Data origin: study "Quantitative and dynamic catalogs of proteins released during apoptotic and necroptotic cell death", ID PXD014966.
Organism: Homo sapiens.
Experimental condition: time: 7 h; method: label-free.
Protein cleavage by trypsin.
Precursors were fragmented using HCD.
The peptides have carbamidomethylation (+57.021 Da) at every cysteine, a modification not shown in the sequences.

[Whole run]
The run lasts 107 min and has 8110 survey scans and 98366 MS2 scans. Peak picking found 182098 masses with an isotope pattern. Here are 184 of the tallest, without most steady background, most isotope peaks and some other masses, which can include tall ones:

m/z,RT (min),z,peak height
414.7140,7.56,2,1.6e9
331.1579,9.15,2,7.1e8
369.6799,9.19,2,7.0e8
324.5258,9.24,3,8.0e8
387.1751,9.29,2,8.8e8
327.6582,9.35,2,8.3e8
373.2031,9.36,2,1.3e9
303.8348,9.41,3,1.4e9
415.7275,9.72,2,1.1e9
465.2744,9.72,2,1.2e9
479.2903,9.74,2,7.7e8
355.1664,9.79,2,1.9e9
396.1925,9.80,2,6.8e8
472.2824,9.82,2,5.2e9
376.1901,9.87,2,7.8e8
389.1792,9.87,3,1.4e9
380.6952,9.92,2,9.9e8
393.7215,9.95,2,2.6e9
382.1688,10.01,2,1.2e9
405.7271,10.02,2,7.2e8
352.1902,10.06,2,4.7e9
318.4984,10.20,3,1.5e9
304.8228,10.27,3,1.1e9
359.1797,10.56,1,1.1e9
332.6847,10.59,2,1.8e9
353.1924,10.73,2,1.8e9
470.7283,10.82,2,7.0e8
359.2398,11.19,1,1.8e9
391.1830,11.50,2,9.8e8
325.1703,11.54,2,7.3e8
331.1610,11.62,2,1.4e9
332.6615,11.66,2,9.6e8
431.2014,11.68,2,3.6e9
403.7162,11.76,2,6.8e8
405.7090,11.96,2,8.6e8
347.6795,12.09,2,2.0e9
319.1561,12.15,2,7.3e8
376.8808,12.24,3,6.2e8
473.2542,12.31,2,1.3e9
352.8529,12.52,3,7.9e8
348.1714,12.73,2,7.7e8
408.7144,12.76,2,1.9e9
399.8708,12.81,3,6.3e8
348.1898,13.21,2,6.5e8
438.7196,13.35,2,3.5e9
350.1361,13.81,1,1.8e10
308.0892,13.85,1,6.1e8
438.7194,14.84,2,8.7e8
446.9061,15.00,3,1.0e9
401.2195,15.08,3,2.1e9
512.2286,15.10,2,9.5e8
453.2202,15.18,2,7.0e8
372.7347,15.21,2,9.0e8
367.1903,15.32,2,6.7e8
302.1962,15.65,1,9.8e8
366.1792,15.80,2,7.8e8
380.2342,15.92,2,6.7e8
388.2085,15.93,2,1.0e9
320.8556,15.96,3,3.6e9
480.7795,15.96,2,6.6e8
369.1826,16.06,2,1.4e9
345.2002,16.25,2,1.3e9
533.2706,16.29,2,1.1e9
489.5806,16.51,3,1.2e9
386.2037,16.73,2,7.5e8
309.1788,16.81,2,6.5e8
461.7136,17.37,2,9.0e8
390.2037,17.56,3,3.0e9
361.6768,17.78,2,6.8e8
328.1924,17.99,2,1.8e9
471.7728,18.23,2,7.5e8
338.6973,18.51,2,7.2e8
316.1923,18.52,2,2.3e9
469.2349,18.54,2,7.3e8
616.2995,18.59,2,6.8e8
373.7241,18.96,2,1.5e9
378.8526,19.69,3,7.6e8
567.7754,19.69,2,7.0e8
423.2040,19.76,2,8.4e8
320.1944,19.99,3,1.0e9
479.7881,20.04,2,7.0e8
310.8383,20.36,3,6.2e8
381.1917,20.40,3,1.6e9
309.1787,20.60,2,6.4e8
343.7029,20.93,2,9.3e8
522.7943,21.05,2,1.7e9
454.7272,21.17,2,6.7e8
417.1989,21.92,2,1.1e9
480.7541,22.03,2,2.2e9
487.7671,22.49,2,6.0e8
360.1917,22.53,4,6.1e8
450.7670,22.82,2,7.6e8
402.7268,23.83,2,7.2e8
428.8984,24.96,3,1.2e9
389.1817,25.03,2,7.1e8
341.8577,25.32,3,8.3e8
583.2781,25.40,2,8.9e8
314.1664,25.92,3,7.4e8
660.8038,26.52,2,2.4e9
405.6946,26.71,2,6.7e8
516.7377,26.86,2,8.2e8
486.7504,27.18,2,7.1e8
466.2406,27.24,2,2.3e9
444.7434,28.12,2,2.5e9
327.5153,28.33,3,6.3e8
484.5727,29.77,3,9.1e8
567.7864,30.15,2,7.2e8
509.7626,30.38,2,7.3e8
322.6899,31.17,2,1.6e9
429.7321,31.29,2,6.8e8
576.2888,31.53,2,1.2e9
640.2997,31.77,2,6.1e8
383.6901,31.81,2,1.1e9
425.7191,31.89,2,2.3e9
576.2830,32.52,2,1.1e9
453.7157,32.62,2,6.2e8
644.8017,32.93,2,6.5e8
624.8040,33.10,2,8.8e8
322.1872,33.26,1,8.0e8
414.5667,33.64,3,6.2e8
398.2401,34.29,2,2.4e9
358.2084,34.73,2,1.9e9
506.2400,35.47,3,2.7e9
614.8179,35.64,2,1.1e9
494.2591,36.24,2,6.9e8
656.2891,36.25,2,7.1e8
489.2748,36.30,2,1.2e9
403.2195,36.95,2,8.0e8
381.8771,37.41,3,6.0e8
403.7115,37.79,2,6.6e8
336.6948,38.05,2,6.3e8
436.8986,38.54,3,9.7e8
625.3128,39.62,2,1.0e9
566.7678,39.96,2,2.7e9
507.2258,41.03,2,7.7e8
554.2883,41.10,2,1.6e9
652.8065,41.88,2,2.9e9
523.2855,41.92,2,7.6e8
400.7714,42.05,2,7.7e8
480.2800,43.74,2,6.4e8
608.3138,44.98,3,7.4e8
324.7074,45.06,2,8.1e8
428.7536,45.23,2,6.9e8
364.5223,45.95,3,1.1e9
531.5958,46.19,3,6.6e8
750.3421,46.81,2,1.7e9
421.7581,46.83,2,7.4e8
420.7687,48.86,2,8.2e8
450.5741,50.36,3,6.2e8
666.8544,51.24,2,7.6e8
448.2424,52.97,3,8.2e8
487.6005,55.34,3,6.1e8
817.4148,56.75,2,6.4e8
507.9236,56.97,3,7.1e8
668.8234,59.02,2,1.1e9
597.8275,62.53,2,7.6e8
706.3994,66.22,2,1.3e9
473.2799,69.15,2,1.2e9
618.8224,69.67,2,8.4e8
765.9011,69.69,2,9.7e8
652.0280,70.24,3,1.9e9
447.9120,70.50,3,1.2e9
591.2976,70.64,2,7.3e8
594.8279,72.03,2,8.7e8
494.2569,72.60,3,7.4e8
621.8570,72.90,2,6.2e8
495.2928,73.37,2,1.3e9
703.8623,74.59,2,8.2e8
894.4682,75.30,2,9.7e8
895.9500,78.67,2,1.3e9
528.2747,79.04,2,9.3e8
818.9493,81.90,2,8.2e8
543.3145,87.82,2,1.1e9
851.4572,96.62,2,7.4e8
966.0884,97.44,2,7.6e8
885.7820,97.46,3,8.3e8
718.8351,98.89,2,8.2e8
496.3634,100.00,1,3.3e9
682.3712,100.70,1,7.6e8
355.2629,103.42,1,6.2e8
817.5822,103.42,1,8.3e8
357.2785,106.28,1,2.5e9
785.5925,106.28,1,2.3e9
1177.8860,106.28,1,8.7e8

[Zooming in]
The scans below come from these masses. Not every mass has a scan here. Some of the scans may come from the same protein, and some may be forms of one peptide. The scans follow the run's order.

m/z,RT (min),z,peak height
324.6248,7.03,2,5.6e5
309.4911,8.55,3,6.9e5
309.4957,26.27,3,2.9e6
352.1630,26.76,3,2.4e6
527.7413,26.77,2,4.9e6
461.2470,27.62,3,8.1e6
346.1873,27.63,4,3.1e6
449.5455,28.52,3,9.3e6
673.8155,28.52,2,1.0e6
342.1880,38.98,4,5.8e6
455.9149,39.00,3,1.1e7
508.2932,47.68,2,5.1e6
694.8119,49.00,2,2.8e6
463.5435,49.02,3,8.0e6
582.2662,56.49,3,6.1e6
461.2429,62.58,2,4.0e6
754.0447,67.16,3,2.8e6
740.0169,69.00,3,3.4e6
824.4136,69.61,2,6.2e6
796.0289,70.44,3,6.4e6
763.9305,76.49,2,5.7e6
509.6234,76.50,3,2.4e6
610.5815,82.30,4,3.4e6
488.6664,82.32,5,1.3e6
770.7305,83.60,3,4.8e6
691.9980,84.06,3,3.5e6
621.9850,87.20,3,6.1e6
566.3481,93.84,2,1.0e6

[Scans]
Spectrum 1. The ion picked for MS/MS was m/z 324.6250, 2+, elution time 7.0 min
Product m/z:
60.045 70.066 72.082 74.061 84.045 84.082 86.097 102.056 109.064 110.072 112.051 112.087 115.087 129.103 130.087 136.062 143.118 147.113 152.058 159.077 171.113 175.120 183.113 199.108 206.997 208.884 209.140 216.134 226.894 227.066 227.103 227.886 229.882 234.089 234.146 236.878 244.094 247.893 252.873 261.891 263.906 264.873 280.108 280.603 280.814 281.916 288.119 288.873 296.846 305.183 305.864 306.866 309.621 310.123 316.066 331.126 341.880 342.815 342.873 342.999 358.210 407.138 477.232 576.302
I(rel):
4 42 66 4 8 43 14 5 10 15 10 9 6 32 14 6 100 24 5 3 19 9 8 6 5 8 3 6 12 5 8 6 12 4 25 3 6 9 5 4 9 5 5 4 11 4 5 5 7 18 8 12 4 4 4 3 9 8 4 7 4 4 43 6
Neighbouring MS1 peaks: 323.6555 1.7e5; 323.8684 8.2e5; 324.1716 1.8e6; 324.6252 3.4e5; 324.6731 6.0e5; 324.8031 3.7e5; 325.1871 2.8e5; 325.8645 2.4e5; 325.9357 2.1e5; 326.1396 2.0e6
Ion assignments: -
First choice: no reliable match

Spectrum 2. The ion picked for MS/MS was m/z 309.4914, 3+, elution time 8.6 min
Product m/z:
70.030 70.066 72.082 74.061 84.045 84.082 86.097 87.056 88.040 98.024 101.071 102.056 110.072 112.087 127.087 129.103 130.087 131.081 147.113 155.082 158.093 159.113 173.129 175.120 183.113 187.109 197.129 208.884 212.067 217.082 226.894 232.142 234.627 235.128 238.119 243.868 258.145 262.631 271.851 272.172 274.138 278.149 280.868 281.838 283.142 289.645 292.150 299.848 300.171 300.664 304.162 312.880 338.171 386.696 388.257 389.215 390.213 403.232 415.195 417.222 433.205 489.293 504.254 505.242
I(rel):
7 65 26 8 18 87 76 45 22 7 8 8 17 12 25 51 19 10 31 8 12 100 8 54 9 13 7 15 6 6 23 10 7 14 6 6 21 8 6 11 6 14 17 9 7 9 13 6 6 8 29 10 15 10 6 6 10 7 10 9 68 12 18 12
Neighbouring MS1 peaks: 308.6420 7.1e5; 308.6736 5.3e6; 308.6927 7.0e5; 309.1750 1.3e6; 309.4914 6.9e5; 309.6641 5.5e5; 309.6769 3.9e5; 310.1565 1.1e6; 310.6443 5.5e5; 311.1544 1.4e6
Ion assignments:
175.120,y1
289.645,y4^2
338.171,y5^2
386.696,y6^2
155.082,b2
158.093,y1-17
127.087,a2
70.066,imm P
84.045,imm E-18
102.056,imm E
110.072,imm H
112.087,imm R-17
First choice: GPPPHEHR
Conf.: 95%

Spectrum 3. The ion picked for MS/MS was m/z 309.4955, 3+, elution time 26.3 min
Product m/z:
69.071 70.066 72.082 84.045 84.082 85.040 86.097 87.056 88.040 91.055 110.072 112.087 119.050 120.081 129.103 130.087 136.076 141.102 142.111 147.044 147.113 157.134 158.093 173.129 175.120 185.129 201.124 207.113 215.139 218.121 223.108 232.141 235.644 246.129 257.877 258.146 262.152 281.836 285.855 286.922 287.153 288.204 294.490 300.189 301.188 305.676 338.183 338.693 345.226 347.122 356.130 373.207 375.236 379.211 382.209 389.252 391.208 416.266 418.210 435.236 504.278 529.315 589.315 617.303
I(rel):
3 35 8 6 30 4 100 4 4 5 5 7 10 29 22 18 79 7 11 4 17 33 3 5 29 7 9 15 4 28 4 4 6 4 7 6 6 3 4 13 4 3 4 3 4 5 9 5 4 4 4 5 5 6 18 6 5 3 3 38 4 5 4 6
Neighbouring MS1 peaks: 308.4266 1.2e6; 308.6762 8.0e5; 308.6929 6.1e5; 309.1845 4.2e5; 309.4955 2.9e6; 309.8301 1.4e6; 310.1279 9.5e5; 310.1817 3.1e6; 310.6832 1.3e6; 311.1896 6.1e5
Ion assignments:
147.113,y1
373.207,y3
529.315,y4
338.693,y5^2
382.209,y6^2
129.103,y1-18
130.087,y1-17
258.146,y2-18
223.108,a2
391.208,internal SFR
70.066,imm P
84.045,imm E-18
84.082,imm K-17
112.087,imm R-17
120.081,imm F
136.076,imm Y
First choice: YSFRPEK
Conf.: 95%

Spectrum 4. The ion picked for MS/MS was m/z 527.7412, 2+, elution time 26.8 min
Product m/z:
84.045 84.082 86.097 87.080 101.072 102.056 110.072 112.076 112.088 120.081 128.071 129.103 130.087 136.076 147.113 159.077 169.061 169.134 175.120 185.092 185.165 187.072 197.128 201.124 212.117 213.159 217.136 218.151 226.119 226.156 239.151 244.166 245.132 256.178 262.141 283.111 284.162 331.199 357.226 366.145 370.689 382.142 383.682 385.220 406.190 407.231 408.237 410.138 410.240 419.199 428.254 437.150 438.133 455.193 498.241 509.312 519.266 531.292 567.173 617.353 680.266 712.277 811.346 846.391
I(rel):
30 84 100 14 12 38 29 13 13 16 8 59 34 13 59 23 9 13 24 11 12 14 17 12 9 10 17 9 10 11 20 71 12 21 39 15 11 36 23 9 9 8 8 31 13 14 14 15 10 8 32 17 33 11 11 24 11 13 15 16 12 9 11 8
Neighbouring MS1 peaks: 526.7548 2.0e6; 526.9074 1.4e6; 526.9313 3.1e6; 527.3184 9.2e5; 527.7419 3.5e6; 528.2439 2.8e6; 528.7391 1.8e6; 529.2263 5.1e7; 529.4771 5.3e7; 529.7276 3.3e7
Ion assignments:
147.113,y1
262.141,y2
617.353,y5
256.178,b2
438.133,b3
567.173,b4
680.266,b5
129.103,y1-18
130.087,y1-17
239.151,b2-17
410.138,a3
84.045,imm E-18
84.082,imm K-17
86.097,imm L/I
102.056,imm E
112.088,imm R-17
First choice: VREELIDK with an iron(III) ion in place of three protons (+52.911 Da); the site is not settled
Conf.: 90%

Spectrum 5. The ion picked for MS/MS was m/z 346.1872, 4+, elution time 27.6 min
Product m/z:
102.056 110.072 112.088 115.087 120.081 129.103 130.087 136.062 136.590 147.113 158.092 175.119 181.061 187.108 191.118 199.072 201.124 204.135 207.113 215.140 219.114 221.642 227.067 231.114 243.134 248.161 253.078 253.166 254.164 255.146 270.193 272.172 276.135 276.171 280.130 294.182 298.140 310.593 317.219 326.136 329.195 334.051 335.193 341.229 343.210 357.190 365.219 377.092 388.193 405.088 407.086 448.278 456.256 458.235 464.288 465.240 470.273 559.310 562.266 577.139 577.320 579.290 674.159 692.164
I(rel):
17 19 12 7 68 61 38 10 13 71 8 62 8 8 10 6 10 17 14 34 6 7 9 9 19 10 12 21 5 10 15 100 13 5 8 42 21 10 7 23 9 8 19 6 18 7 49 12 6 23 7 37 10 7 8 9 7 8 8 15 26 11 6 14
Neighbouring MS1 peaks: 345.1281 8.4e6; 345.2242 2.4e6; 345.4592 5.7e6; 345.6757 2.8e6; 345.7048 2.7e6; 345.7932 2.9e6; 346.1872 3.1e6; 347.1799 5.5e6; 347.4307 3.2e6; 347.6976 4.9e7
Ion assignments:
147.113,y1
204.135,y2
317.219,y3
270.193,b2
341.229,b3
470.273,b4
129.103,y1-18
130.087,y1-17
187.108,y2-17
253.166,b2-17
102.056,imm E
110.072,imm H
112.088,imm R-17
First choice: LRAEPDHM[Oxidation]VLGK
Conf.: 99%

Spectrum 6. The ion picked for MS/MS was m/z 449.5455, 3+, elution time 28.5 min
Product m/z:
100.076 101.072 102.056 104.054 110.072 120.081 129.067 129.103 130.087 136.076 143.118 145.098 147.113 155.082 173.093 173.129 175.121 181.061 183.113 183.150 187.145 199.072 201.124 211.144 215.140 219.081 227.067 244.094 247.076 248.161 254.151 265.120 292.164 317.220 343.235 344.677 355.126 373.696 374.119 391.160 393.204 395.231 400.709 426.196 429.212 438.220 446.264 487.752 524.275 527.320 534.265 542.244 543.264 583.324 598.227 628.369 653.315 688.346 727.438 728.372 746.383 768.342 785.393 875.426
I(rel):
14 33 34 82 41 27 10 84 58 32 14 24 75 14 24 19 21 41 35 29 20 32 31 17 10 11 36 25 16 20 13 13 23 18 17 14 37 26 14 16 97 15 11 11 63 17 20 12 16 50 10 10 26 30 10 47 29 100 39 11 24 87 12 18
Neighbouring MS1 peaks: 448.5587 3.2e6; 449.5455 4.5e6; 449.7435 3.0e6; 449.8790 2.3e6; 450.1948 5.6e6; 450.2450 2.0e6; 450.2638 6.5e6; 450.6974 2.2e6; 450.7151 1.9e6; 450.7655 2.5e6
Ion assignments:
147.113,y1
317.220,y3
446.264,y4
583.324,y5
292.164,y5^2
746.383,y6
373.696,y6^2
875.426,y7
438.220,y7^2
487.752,y8^2
129.103,y1-18
130.087,y1-17
728.372,y6-18
429.212,y7-18^2
543.264,y9-17^2
227.067,b2-18
355.126,b3-18
102.056,a1
101.072,imm Q
110.072,imm H
136.076,imm Y
First choice: EDQVEYHEGLK
Conf.: 99%
Probable second peptide in the scan: MDEEFTK (2+, m/z 450.19): b2 247.076, y2 248.161, y3 395.231, y4 524.275, y5 653.315, y6 768.342

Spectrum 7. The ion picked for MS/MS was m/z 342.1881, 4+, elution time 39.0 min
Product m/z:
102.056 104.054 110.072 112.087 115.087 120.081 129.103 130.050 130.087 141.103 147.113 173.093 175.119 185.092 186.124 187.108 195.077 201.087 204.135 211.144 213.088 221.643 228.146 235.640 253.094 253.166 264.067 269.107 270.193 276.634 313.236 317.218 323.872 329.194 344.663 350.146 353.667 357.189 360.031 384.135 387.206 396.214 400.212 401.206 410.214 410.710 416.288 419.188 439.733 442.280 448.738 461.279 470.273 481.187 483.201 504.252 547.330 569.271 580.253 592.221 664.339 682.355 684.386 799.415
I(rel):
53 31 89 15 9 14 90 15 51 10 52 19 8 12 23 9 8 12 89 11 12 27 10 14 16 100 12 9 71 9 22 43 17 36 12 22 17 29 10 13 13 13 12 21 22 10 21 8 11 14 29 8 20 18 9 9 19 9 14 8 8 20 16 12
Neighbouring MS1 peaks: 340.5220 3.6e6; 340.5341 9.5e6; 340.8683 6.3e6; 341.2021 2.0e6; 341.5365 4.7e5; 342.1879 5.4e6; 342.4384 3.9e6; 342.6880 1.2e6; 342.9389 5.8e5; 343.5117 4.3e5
Relative to scan 5, the neutral mass is about 16.00 Da lighter. Recurring here: that scan's b2, b4, y1, y2 and y3.
Ion assignments:
147.113,y1
204.135,y2
317.218,y3
416.288,y4
547.330,y5
684.386,y6
799.415,y7
400.212,y7^2
448.738,y8^2
270.193,b2
470.273,b4
235.640,b4^2
682.355,b6
410.214,b7^2
129.103,y1-18
130.087,y1-17
186.124,y2-18
187.108,y2-17
439.733,y8-18^2
504.252,y9-18^2
253.166,b2-17
664.339,b6-18
401.206,b7-18^2
313.236,a3
442.280,a4
173.093,internal AE-28
185.092,internal PD-28
201.087,internal AE
213.088,internal PD
228.146,internal RA
253.094,internal DH
269.107,internal HM
350.146,internal PDH
357.189,internal RAE
384.135,internal DHM
481.187,internal PDHM
483.201,internal DHMV
580.253,internal PDHMV
102.056,imm E
104.054,imm M
110.072,imm H
112.087,imm R-17
First choice: LRAEPDHMVLGK
Conf.: 99%

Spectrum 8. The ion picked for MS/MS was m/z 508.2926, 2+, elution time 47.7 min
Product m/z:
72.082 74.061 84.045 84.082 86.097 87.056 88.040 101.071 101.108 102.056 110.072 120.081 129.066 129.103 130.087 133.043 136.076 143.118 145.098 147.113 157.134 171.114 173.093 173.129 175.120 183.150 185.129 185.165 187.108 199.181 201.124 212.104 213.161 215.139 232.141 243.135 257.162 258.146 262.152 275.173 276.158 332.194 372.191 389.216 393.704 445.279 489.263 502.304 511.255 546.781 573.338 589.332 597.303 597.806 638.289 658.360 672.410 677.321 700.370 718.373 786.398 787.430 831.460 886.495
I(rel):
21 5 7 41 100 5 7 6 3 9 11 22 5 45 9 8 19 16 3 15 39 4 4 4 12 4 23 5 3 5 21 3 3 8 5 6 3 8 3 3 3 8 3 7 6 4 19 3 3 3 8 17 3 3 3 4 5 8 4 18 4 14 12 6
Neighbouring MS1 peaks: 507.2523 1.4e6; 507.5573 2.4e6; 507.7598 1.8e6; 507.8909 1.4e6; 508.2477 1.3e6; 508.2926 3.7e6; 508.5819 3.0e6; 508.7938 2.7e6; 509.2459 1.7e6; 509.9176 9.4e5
Ion assignments:
147.113,y1
275.173,y2
389.216,y3
502.304,y4
589.332,y5
718.373,y6
831.460,y7
185.129,b2
129.103,y1-18
130.087,y1-17
257.162,y2-18
258.146,y2-17
372.191,y3-17
700.370,y6-18
157.134,a2
84.045,imm E-18
84.082,imm K-17
86.097,imm L/I
87.056,imm N
101.071,imm Q
101.108,imm K
102.056,imm E
First choice: ALIESLNQK
Conf.: 99%

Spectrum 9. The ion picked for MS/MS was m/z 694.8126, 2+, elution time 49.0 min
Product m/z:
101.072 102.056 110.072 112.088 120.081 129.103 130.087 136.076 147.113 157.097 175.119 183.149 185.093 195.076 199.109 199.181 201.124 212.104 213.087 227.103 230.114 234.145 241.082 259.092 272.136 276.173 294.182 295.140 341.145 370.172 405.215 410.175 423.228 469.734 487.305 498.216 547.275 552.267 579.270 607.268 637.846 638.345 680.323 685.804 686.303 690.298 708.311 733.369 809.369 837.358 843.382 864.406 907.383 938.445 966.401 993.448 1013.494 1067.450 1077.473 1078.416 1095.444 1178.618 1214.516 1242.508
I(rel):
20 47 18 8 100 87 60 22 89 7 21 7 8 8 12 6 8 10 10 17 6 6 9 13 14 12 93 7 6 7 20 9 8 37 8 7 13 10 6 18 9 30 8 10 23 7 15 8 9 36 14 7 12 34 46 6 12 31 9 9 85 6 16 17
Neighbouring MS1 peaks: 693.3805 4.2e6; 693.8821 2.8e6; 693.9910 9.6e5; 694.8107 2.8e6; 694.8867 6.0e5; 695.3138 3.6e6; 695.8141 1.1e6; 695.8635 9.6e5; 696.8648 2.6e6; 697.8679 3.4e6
Ion assignments:
147.113,y1
294.182,y2
423.228,y3
552.267,y4
272.136,b2
607.268,b5
708.311,b6
837.358,b7
966.401,b8
1095.444,b9
1242.508,b10
129.103,y1-18
130.087,y1-17
276.173,y2-18
405.215,y3-18
1214.516,y10-18
690.298,b6-18
410.175,b7-18^2
1078.416,b9-17
579.270,a5
680.323,a6
1067.450,a9
685.804,p-18^2
686.303,p-17^2
241.082,internal EE-18
259.092,internal EE
102.056,imm E
112.088,imm R-17
120.081,imm F
First choice: RDMGFTEEEFK
Conf.: 99%

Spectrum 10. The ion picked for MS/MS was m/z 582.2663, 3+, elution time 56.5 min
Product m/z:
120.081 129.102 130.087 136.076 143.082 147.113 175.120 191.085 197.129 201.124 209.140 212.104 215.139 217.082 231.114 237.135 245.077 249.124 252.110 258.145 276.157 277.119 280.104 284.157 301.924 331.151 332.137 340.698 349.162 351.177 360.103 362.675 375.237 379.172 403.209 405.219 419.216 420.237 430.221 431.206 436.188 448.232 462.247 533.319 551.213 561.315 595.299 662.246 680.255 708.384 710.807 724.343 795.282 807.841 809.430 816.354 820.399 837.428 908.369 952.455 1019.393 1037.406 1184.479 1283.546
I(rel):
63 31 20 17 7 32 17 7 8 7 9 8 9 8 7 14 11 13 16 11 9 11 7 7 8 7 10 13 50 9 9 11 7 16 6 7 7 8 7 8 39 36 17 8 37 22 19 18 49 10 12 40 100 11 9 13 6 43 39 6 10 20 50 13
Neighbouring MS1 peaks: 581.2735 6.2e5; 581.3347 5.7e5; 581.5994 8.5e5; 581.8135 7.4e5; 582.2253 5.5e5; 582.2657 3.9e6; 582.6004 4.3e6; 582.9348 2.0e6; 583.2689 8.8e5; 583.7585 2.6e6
Ion assignments:
147.113,y1
276.157,y2
436.188,y3
551.213,y4
680.255,y5
795.282,y6
908.369,y7
1037.406,y8
1184.479,y9
1283.546,y10
710.807,y11^2
816.354,y13^2
462.247,b4
561.315,b5
708.384,b6
837.428,b7
419.216,b7^2
129.102,y1-18
130.087,y1-17
258.145,y2-18
662.246,y5-18
1019.393,y8-18
807.841,y13-17^2
820.399,b7-17
533.319,a5
809.430,a7
209.140,internal HV-28
212.104,internal PN
217.082,internal DE-28
237.135,internal HV
245.077,internal DE
249.124,internal FE-28
252.110,internal NH
277.119,internal FE
349.162,internal PNH
351.177,internal NHV
360.103,internal DED
448.232,internal PNHV
595.299,internal PNHVF
724.343,internal PNHVFE
120.081,imm F
First choice: IPNHVFEIDEDCEK
Conf.: 99%

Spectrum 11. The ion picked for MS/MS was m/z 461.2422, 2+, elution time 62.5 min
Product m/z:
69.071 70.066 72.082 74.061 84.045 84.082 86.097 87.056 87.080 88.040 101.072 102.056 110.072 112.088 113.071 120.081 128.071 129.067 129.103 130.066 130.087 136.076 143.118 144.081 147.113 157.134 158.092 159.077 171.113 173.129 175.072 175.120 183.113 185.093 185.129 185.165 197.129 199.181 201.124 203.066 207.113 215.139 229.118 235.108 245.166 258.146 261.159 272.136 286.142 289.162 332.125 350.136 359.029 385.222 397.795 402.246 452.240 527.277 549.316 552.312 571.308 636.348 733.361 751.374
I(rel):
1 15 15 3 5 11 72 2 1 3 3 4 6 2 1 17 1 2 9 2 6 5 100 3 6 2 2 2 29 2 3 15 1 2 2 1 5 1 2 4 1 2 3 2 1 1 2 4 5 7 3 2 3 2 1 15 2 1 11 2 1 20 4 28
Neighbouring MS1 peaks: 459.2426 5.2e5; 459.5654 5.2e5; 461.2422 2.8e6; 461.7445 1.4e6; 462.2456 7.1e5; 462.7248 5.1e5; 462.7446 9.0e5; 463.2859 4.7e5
Ion assignments:
175.120,y1
289.162,y2
402.246,y3
549.316,y4
636.348,y5
751.374,y6
171.113,b2
286.142,b3
158.092,y1-17
272.136,y2-17
385.222,y3-17
733.361,y6-18
143.118,a2
258.146,a3
452.240,p-18^2
175.072,internal DS-28
201.124,internal LD-28
203.066,internal DS
207.113,internal SF-28
229.118,internal LD
235.108,internal SF
261.159,internal FL
332.125,internal DSF-18
350.136,internal DSF
86.097,imm L/I
87.056,imm N
88.040,imm D
112.088,imm R-17
120.081,imm F
First choice: GLDSFLNR
Conf.: 99%

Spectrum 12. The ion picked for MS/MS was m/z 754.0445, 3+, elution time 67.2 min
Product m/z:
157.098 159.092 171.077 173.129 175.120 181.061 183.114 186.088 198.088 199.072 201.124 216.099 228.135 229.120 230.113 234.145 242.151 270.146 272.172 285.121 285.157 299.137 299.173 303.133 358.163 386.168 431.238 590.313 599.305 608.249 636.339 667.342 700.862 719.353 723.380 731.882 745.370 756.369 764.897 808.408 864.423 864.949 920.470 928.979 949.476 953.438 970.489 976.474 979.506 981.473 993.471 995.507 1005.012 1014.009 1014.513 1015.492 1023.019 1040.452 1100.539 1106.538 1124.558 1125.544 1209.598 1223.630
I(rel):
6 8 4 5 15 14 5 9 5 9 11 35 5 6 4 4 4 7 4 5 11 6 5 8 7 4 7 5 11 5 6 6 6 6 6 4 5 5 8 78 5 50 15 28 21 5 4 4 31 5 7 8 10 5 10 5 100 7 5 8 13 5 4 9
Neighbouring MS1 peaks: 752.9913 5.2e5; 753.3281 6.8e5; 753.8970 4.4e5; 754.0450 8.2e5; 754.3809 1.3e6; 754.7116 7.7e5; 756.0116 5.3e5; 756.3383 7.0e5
Ion assignments:
175.120,y1
431.238,y3
636.339,y10^2
700.862,y11^2
764.897,y12^2
808.408,y13^2
864.949,y14^2
928.979,y15^2
979.506,y16^2
1023.019,y17^2
216.099,b2
303.133,b3
920.470,y15-17^2
1014.009,y17-18^2
1014.513,y17-17^2
198.088,b2-18
199.072,b2-17
285.121,b3-18
386.168,b4-18
173.129,internal IS-28
183.114,internal IS-18
201.124,internal IS
230.113,internal TQ
242.151,internal QI
First choice: SQSTQISQELEELRAEQQR
Conf.: 99%

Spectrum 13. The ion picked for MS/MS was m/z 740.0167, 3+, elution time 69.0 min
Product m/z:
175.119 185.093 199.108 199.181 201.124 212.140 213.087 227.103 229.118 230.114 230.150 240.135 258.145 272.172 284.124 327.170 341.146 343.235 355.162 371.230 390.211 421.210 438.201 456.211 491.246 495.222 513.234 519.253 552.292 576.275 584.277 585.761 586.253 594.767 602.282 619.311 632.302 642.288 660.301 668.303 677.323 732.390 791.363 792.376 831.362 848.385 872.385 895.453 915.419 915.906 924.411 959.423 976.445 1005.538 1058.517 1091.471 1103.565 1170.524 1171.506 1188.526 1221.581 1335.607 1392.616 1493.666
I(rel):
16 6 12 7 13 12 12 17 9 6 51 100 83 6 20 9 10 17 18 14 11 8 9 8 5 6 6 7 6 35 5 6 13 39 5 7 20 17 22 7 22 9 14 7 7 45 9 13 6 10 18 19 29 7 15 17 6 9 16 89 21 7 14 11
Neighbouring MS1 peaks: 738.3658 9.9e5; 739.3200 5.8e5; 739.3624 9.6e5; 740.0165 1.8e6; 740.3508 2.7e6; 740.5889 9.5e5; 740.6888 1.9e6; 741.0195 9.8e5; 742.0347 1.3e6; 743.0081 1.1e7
Ion assignments:
175.119,y1
390.211,y3
519.253,y4
576.275,y5
677.323,y6
791.363,y7
848.385,y8
976.445,y9
1091.471,y10
1188.526,y11
594.767,y11^2
1335.607,y12
668.303,y12^2
1392.616,y13
1493.666,y14
924.411,y18^2
258.145,b3
371.230,b4
660.301,y6-17
831.362,y8-17
959.423,y9-17
1170.524,y11-18
1171.506,y11-17
585.761,y11-18^2
586.253,y11-17^2
915.906,y18-17^2
240.135,b3-18
230.150,a3
343.235,a4
185.093,internal PD-28
199.108,internal PE-28
201.124,internal SL
213.087,internal PD
227.103,internal PE
230.114,internal GAT
284.124,internal PEG
341.146,internal PDQ
355.162,internal PEGA
456.211,internal PEGAT
513.234,internal PEGATG
First choice: GSLIPEGATGFPDQGNTGENTR
Conf.: 99%

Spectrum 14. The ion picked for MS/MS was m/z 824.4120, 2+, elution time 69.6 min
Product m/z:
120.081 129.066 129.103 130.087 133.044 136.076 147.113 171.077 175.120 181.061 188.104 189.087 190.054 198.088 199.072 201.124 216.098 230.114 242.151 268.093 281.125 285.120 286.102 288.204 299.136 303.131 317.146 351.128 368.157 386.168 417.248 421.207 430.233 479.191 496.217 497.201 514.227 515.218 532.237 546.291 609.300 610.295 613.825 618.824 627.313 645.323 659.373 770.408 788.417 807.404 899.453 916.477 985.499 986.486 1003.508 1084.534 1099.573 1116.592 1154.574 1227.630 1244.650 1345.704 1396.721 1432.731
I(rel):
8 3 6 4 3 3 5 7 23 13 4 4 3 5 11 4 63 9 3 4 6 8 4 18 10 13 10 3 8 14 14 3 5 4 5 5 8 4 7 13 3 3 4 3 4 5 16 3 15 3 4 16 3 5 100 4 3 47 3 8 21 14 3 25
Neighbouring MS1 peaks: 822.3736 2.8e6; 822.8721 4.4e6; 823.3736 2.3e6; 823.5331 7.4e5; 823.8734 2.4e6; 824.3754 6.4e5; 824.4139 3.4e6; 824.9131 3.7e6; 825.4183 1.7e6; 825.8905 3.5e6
Compared with scan 12, the neutral mass is about 612.30 Da lighter. Shared peaks include scan 12's b2, b3 and y1.
Ion assignments:
175.120,y1
288.204,y2
417.248,y3
546.291,y4
659.373,y5
788.417,y6
916.477,y7
1003.508,y8
1116.592,y9
1244.650,y10
1345.704,y11
1432.731,y12
216.098,b2
303.131,b3
532.237,b5
645.323,b6
770.408,y6-18
899.453,y7-17
985.499,y8-18
986.486,y8-17
1099.573,y9-17
1227.630,y10-17
613.825,y10-18^2
198.088,b2-18
199.072,b2-17
285.120,b3-18
286.102,b3-17
386.168,b4-18
514.227,b5-18
627.313,b6-18
1084.534,b10-18
188.104,a2
171.077,internal ST-18
189.087,internal ST
201.124,internal IS
230.114,internal TQ
242.151,internal QI
299.136,internal QST-18
317.146,internal QST
430.233,internal STQI
First choice: SQSTQISQELEELR
Conf.: 99%

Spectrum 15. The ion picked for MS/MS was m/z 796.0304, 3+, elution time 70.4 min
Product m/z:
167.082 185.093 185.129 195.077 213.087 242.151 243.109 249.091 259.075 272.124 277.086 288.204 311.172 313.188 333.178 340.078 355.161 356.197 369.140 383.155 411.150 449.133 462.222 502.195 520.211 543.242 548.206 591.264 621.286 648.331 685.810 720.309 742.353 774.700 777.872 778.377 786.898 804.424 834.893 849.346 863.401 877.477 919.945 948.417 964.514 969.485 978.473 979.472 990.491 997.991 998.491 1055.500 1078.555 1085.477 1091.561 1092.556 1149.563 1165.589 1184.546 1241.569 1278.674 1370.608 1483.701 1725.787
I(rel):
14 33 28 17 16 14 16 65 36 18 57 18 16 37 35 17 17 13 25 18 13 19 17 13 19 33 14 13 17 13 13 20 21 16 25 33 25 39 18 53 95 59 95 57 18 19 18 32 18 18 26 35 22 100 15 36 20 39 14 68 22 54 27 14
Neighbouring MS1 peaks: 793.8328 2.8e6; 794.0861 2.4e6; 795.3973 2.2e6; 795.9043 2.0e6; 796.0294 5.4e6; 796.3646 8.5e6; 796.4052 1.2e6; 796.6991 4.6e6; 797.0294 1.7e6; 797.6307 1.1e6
Ion assignments:
333.178,y3
462.222,y4
591.264,y5
720.309,y6
849.346,y7
948.417,y8
1085.477,y9
543.242,y9^2
1184.546,y10
1241.569,y11
621.286,y11^2
1370.608,y12
685.810,y12^2
1483.701,y13
742.353,y13^2
777.872,y14^2
834.893,y15^2
1725.787,y16
863.401,y16^2
919.945,y17^2
969.485,y18^2
997.991,y19^2
1055.500,y20^2
277.086,b2
449.133,b4
548.206,b5
213.087,b2-64
259.075,b2-18
249.091,a2
520.211,a5
774.700,p-64^3
185.129,internal AL
243.109,internal GNA
272.124,internal N[Deamidated]GV
778.377,y14^2 isotope
998.491,y19^2 isotope
First choice: M[Oxidation]EN[Deamidated]GVLGNALEGVHVEEEEGEK
Conf.: 98%

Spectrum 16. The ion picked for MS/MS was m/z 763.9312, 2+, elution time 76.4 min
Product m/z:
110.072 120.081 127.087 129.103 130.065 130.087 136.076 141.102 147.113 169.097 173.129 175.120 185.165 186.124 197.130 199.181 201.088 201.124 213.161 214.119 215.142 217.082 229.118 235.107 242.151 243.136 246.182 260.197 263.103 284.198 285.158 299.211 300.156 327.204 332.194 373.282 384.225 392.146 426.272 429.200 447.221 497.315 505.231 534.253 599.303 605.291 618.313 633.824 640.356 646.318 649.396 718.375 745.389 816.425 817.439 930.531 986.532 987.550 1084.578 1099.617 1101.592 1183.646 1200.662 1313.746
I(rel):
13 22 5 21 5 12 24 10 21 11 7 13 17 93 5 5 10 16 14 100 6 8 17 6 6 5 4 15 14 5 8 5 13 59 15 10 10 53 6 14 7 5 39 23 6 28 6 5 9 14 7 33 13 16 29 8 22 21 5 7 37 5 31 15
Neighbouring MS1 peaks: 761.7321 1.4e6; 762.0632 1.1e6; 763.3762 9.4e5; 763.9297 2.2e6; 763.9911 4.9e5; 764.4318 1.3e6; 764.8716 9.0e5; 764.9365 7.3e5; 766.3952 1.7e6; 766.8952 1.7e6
Ion assignments:
147.113,y1
332.194,y3
447.221,y4
534.253,y5
605.291,y6
718.375,y7
817.439,y8
930.531,y9
987.550,y10
1101.592,y11
1200.662,y12
1313.746,y13
214.119,b2
327.204,b3
426.272,b4
129.103,y1-18
130.087,y1-17
1183.646,y12-17
186.124,a2
299.211,a3
185.165,internal VI-28
213.161,internal VI
284.198,internal VLA
285.158,internal NGL
384.225,internal IVNG
First choice: NVIVNGLVLASDGQK
Conf.: 99%
Probable second peptide in the scan: DLAEIGIAVGNNDVK (2+, m/z 764.40): b2 229.118, y2 246.182, b3 300.156, b4 429.200, b6 599.303, y6 646.318, y7 745.389, y8 816.425, y10 986.532, y11 1099.617

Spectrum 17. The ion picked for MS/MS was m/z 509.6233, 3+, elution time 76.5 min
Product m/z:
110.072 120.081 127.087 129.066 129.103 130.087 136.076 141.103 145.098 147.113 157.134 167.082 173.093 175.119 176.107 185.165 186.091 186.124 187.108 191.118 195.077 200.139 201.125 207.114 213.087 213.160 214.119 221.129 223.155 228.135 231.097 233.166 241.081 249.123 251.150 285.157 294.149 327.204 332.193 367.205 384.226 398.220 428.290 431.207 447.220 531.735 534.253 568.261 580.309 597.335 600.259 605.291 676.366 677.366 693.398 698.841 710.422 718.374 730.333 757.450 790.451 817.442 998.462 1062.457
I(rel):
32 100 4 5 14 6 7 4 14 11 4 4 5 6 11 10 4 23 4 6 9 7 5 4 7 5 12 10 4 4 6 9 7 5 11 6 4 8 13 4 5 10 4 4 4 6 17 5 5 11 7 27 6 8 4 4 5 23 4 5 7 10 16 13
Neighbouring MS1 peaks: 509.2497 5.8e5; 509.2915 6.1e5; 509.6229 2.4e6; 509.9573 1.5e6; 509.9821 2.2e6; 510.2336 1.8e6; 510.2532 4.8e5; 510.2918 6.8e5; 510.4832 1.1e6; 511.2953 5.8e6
Same neutral mass as scan 16, at another charge and at about the same time. Recurring here: scan 16's b3, y1, y3, y4, y5, y6, y7 and y8.
Ion assignments:
147.113,y1
332.193,y3
447.220,y4
534.253,y5
605.291,y6
718.374,y7
817.442,y8
214.119,b2
327.204,b3
597.335,b6
710.422,b7
129.103,y1-18
130.087,y1-17
580.309,b6-17
693.398,b7-17
186.124,a2
285.157,internal NGL
384.226,internal IVNG
First choice: NVIVNGLVLASDGQK
Conf.: 99%

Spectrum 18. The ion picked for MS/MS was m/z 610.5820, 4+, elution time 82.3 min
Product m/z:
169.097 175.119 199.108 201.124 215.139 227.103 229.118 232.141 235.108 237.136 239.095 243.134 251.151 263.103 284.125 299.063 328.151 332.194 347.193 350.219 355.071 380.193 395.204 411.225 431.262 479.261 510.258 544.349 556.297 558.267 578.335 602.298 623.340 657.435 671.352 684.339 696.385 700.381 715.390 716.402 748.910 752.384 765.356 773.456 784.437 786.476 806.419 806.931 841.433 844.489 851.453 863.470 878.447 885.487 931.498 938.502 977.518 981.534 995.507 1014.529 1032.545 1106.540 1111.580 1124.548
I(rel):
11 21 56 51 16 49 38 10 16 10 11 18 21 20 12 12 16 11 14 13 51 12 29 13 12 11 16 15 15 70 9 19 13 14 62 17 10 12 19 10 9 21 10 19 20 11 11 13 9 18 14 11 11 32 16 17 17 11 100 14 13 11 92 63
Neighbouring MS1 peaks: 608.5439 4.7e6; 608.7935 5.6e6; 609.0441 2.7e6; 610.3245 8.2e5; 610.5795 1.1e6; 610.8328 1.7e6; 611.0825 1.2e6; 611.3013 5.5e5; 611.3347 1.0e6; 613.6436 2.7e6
Ion assignments:
175.119,y1
232.141,y2
395.204,y3
558.267,y4
671.352,y5
784.437,y6
885.487,y7
1014.529,y8
1111.580,y9
556.297,y9^2
748.910,y13^2
806.419,y14^2
931.498,y16^2
229.118,b2
479.261,b4
578.335,b5
715.390,b6
201.124,a2
328.151,internal PET
350.219,internal LHV
380.193,internal ELH
First choice: VELHVHLDGSIKPETILYYGR
Conf.: 99%

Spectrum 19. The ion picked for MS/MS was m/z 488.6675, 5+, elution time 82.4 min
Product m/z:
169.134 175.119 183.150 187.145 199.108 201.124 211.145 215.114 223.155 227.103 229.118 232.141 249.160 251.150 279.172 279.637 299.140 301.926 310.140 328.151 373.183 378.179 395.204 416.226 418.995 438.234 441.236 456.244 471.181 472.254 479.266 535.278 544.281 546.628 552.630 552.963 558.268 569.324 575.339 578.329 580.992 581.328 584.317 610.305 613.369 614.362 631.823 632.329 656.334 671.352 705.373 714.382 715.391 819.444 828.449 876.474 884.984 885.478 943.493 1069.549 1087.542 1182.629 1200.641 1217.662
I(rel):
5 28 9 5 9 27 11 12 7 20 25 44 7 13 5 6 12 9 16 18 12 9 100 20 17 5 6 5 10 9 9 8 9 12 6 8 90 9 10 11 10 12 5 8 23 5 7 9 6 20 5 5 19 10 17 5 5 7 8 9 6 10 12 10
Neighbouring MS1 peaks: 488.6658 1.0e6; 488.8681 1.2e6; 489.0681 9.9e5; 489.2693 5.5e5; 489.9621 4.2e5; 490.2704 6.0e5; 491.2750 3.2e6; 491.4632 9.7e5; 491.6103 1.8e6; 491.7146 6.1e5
Same neutral mass as scan 18, at another charge and at about the same time. Recurring here: scan 18's b5, b6, y1, y2, y3, y4, y5 and y7.
Ion assignments:
175.119,y1
232.141,y2
395.204,y3
558.268,y4
279.637,y4^2
671.352,y5
885.478,y7
229.118,b2
479.266,b4
578.329,b5
715.391,b6
943.493,b8
472.254,b8^2
544.281,b10^2
1200.641,b11
828.449,b15^2
552.630,b15^3
884.984,b16^2
215.114,y2-17
378.179,y3-17
1069.549,b10-18
535.278,b10-18^2
1182.629,b11-18
819.444,b15-18^2
876.474,b16-17^2
201.124,a2
199.108,internal PE-28
223.155,internal LH-28
227.103,internal PE
251.150,internal LH
310.140,internal PET-18
328.151,internal PET
441.236,internal PETI
456.244,internal KPET
552.963,b15^3 isotope
First choice: VELHVHLDGSIKPETILYYGR
Conf.: 99%

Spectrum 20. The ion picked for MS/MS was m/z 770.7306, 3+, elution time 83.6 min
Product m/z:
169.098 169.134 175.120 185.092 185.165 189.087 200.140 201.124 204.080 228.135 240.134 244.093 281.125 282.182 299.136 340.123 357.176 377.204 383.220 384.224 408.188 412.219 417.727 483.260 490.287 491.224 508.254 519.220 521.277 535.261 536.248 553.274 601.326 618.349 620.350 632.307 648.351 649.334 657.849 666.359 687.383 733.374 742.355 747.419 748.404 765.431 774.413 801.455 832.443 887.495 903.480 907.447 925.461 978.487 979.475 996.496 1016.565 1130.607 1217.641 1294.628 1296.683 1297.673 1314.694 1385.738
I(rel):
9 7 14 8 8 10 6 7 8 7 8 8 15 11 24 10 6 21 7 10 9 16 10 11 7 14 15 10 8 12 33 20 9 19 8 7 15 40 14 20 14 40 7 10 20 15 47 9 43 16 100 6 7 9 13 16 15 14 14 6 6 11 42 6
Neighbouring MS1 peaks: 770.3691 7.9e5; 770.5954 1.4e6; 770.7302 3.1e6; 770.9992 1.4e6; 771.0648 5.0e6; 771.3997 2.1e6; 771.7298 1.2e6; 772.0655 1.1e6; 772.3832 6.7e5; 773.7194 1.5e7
Ion assignments:
377.204,y3
490.287,y4
618.349,y5
733.374,y6
832.443,y7
903.480,y8
1016.565,y9
1130.607,y10
1217.641,y11
1314.694,y12
657.849,y12^2
1385.738,y13
553.274,b6
666.359,b7
765.431,b8
925.461,b9
996.496,b10
1294.628,b13
601.326,y5-17
1296.683,y12-18
1297.673,y12-17
340.123,b4-17
535.261,b6-18
536.248,b6-17
648.351,b7-18
649.334,b7-17
747.419,b8-18
748.404,b8-17
907.447,b9-18
978.487,b10-18
979.475,b10-17
169.098,internal AP
185.092,internal PS
200.140,internal NI-28
228.135,internal NI
244.093,internal DQ
281.125,internal PSN-18
299.136,internal PSN
357.176,internal DQL
412.219,internal PSNI
483.260,internal PSNIA
First choice: QGNGPVLVCAPSNIAVDQLTEK
Conf.: 99%

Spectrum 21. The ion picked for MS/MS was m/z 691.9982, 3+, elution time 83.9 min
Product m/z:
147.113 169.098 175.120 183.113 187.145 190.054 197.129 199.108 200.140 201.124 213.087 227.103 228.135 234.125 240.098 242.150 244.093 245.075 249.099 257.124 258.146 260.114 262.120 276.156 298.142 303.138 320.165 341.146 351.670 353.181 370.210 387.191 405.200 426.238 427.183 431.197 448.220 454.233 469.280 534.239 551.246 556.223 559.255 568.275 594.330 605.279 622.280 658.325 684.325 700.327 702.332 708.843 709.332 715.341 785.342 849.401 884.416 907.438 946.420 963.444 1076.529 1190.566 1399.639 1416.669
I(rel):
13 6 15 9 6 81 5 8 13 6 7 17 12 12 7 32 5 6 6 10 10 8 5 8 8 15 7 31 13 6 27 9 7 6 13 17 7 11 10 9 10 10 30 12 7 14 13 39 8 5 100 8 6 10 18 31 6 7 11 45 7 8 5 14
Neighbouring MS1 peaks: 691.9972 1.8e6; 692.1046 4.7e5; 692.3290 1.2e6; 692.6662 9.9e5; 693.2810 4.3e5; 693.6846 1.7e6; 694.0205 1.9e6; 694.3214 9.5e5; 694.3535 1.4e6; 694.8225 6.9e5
Ion assignments:
147.113,y1
276.156,y2
405.200,y3
534.239,y4
605.279,y5
702.332,y6
351.670,y6^2
849.401,y7
963.444,y8
1076.529,y9
1190.566,y10
1416.669,y12
708.843,y12^2
190.054,b1
303.138,b2
431.197,b3
559.255,b4
658.325,b5
884.416,b7
258.146,y2-18
387.191,y3-18
684.325,y6-18
946.420,y8-17
1399.639,y12-17
700.327,y12-17^2
594.330,b5-64
169.098,internal PA
197.129,internal VP
199.108,internal PE-28
200.140,internal QV-28
227.103,internal PE
228.135,internal QV
234.125,internal NF-28
242.150,internal LQ
244.093,internal EN
257.124,internal QQ
262.120,internal NF
298.142,internal PAE
341.146,internal PEN
370.210,internal LQQ
427.183,internal PAEE
454.233,internal QVPE
469.280,internal LQQV
556.223,internal PAEEE
568.275,internal PENIN
715.341,internal PENINF
First choice: [Acetyl]-M[Oxidation]LQQVPENINFPAEEEK
Conf.: 99%

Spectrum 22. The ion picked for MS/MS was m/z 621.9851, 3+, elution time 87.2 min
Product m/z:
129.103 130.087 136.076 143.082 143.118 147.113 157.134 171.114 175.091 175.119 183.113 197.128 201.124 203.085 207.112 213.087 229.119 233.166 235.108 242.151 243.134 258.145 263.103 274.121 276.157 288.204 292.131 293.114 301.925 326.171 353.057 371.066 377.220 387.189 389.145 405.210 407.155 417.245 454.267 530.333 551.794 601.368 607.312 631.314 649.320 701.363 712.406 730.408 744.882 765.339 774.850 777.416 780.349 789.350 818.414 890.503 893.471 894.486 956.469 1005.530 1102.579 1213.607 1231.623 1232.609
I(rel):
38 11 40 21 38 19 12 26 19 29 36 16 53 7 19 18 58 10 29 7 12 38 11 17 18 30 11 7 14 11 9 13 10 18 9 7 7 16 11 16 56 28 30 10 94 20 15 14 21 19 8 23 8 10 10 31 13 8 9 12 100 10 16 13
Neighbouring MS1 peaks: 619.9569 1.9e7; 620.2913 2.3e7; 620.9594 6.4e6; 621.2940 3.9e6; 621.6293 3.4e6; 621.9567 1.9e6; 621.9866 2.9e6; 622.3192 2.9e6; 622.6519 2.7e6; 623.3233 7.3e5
Ion assignments:
147.113,y1
276.157,y2
649.320,y5
777.416,y6
890.503,y7
1005.530,y8
1102.579,y9
551.794,y9^2
1231.623,y10
701.363,y12^2
744.882,y13^2
818.414,y14^2
229.119,b2
129.103,y1-18
130.087,y1-17
258.145,y2-18
387.189,y3-18
631.314,y5-18
1213.607,y10-18
607.312,y10-18^2
201.124,a2
143.118,internal GI-28
171.114,internal GI
207.112,internal FS-28
213.087,internal PD
235.108,internal FS
243.134,internal IE
263.103,internal DF
274.121,internal FSG-18
292.131,internal FSG
326.171,internal PDI
407.155,internal DFSG
454.267,internal PDIK
First choice: LDFSGIEPDIKPFEEK
Conf.: 99%

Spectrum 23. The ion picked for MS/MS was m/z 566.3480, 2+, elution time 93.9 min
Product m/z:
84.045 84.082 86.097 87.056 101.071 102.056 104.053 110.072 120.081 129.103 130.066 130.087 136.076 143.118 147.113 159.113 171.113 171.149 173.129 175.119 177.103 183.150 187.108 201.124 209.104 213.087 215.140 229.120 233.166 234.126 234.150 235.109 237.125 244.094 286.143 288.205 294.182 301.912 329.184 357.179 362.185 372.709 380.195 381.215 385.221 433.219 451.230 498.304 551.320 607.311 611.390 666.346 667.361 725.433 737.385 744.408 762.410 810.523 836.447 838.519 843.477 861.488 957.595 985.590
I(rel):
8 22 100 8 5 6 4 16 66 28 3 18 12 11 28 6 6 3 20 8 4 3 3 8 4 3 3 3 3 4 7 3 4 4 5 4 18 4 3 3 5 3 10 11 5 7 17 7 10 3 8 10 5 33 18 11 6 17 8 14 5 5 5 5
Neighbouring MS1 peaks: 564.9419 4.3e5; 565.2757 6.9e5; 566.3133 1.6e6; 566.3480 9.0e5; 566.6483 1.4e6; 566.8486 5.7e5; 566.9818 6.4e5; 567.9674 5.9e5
Ion assignments:
147.113,y1
294.182,y2
385.221,b3
498.304,b4
611.390,b5
725.433,b6
838.519,b7
985.590,b8
129.103,y1-18
130.087,y1-17
810.523,a7
957.595,a8
201.124,internal LD-28
229.120,internal LD
84.082,imm K-17
86.097,imm L/I
87.056,imm N
120.081,imm F
First choice: RLDILNIFK
Conf.: 99%
Probable second peptide in the scan: ELHAPLTVVADGLFSK (3+, m/z 566.31): b3 380.195, y3 381.215, b4 451.230, y5 551.320, y6 666.346, y7 737.385, b8 861.488

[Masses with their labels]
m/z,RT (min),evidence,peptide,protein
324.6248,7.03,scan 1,unknown,-
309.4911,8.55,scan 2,GPPPHEHR,PPP1R10
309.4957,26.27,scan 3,YSFRPEK,DOCK11
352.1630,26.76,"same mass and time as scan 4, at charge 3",VREELIDK with an iron(III) ion in place of three protons (+52.911 Da) (unlocalised),IARS1
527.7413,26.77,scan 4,VREELIDK with an iron(III) ion in place of three protons (+52.911 Da) (unlocalised),IARS1
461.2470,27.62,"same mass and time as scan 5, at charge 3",LRAEPDHM[Oxidation]VLGK,IARS1
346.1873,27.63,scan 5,LRAEPDHM[Oxidation]VLGK,IARS1
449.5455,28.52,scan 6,EDQVEYHEGLK,DOCK11
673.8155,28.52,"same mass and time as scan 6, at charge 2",EDQVEYHEGLK,DOCK11
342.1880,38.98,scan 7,LRAEPDHMVLGK,IARS1
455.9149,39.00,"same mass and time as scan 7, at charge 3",LRAEPDHMVLGK,IARS1
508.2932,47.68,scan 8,ALIESLNQK,DNAJB12
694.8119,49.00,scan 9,RDMGFTEEEFK,ADA
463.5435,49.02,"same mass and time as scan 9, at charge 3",RDMGFTEEEFK,ADA
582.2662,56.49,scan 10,IPNHVFEIDEDCEK,DOCK11
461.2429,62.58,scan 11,GLDSFLNR,PPP1R10
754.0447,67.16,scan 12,SQSTQISQELEELRAEQQR,FCER2
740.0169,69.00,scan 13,GSLIPEGATGFPDQGNTGENTR,DOCK11
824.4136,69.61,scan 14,SQSTQISQELEELR,FCER2
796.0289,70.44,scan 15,M[Oxidation]EN[Deamidated]GVLGNALEGVHVEEEEGEK,NASP
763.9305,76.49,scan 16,NVIVNGLVLASDGQK,IARS1
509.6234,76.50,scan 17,NVIVNGLVLASDGQK,IARS1
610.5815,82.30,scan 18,VELHVHLDGSIKPETILYYGR,ADA
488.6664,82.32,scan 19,VELHVHLDGSIKPETILYYGR,ADA
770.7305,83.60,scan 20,QGNGPVLVCAPSNIAVDQLTEK,UPF1
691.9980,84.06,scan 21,[Acetyl]-M[Oxidation]LQQVPENINFPAEEEK,IARS1
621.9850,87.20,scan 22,LDFSGIEPDIKPFEEK,DOCK11
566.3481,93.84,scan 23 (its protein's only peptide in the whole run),RLDILNIFK,ZNF516 (rests on one peptide)

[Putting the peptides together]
- Scans 2 and 11: 2 peptides of Serine/threonine-protein phosphatase 1 regulatory subunit 10 (PPP1R10, Q96QC0). These scans cover residues 14-21 and 874-881 of its 940 residues.
- Scans 3, 6, 10, 13 and 22: 5 peptides of Dedicator of cytokinesis protein 11 (DOCK11, Q5JSL3). These scans cover residues 139-152, 347-362, 918-924, 1239-1260 and 2007-2017 of its 2073 residues.
- Scans 4, 5, 7, 16, 17 and 21: 4 peptides of Isoleucine--tRNA ligase, cytoplasmic (IARS1, P41252). These scans cover residues 1-17, 586-600, 809-816 and 892-903 of its 1262 residues.
- Scans 9, 18 and 19: 2 peptides of Adenosine deaminase (ADA, P00813). These scans cover residues 12-32 and 313-323 of its 363 residues.
- Scans 12 and 14: 2 peptides of Low affinity immunoglobulin epsilon Fc receptor (FCER2, P06734). These scans cover residues 83-101 of its 321 residues.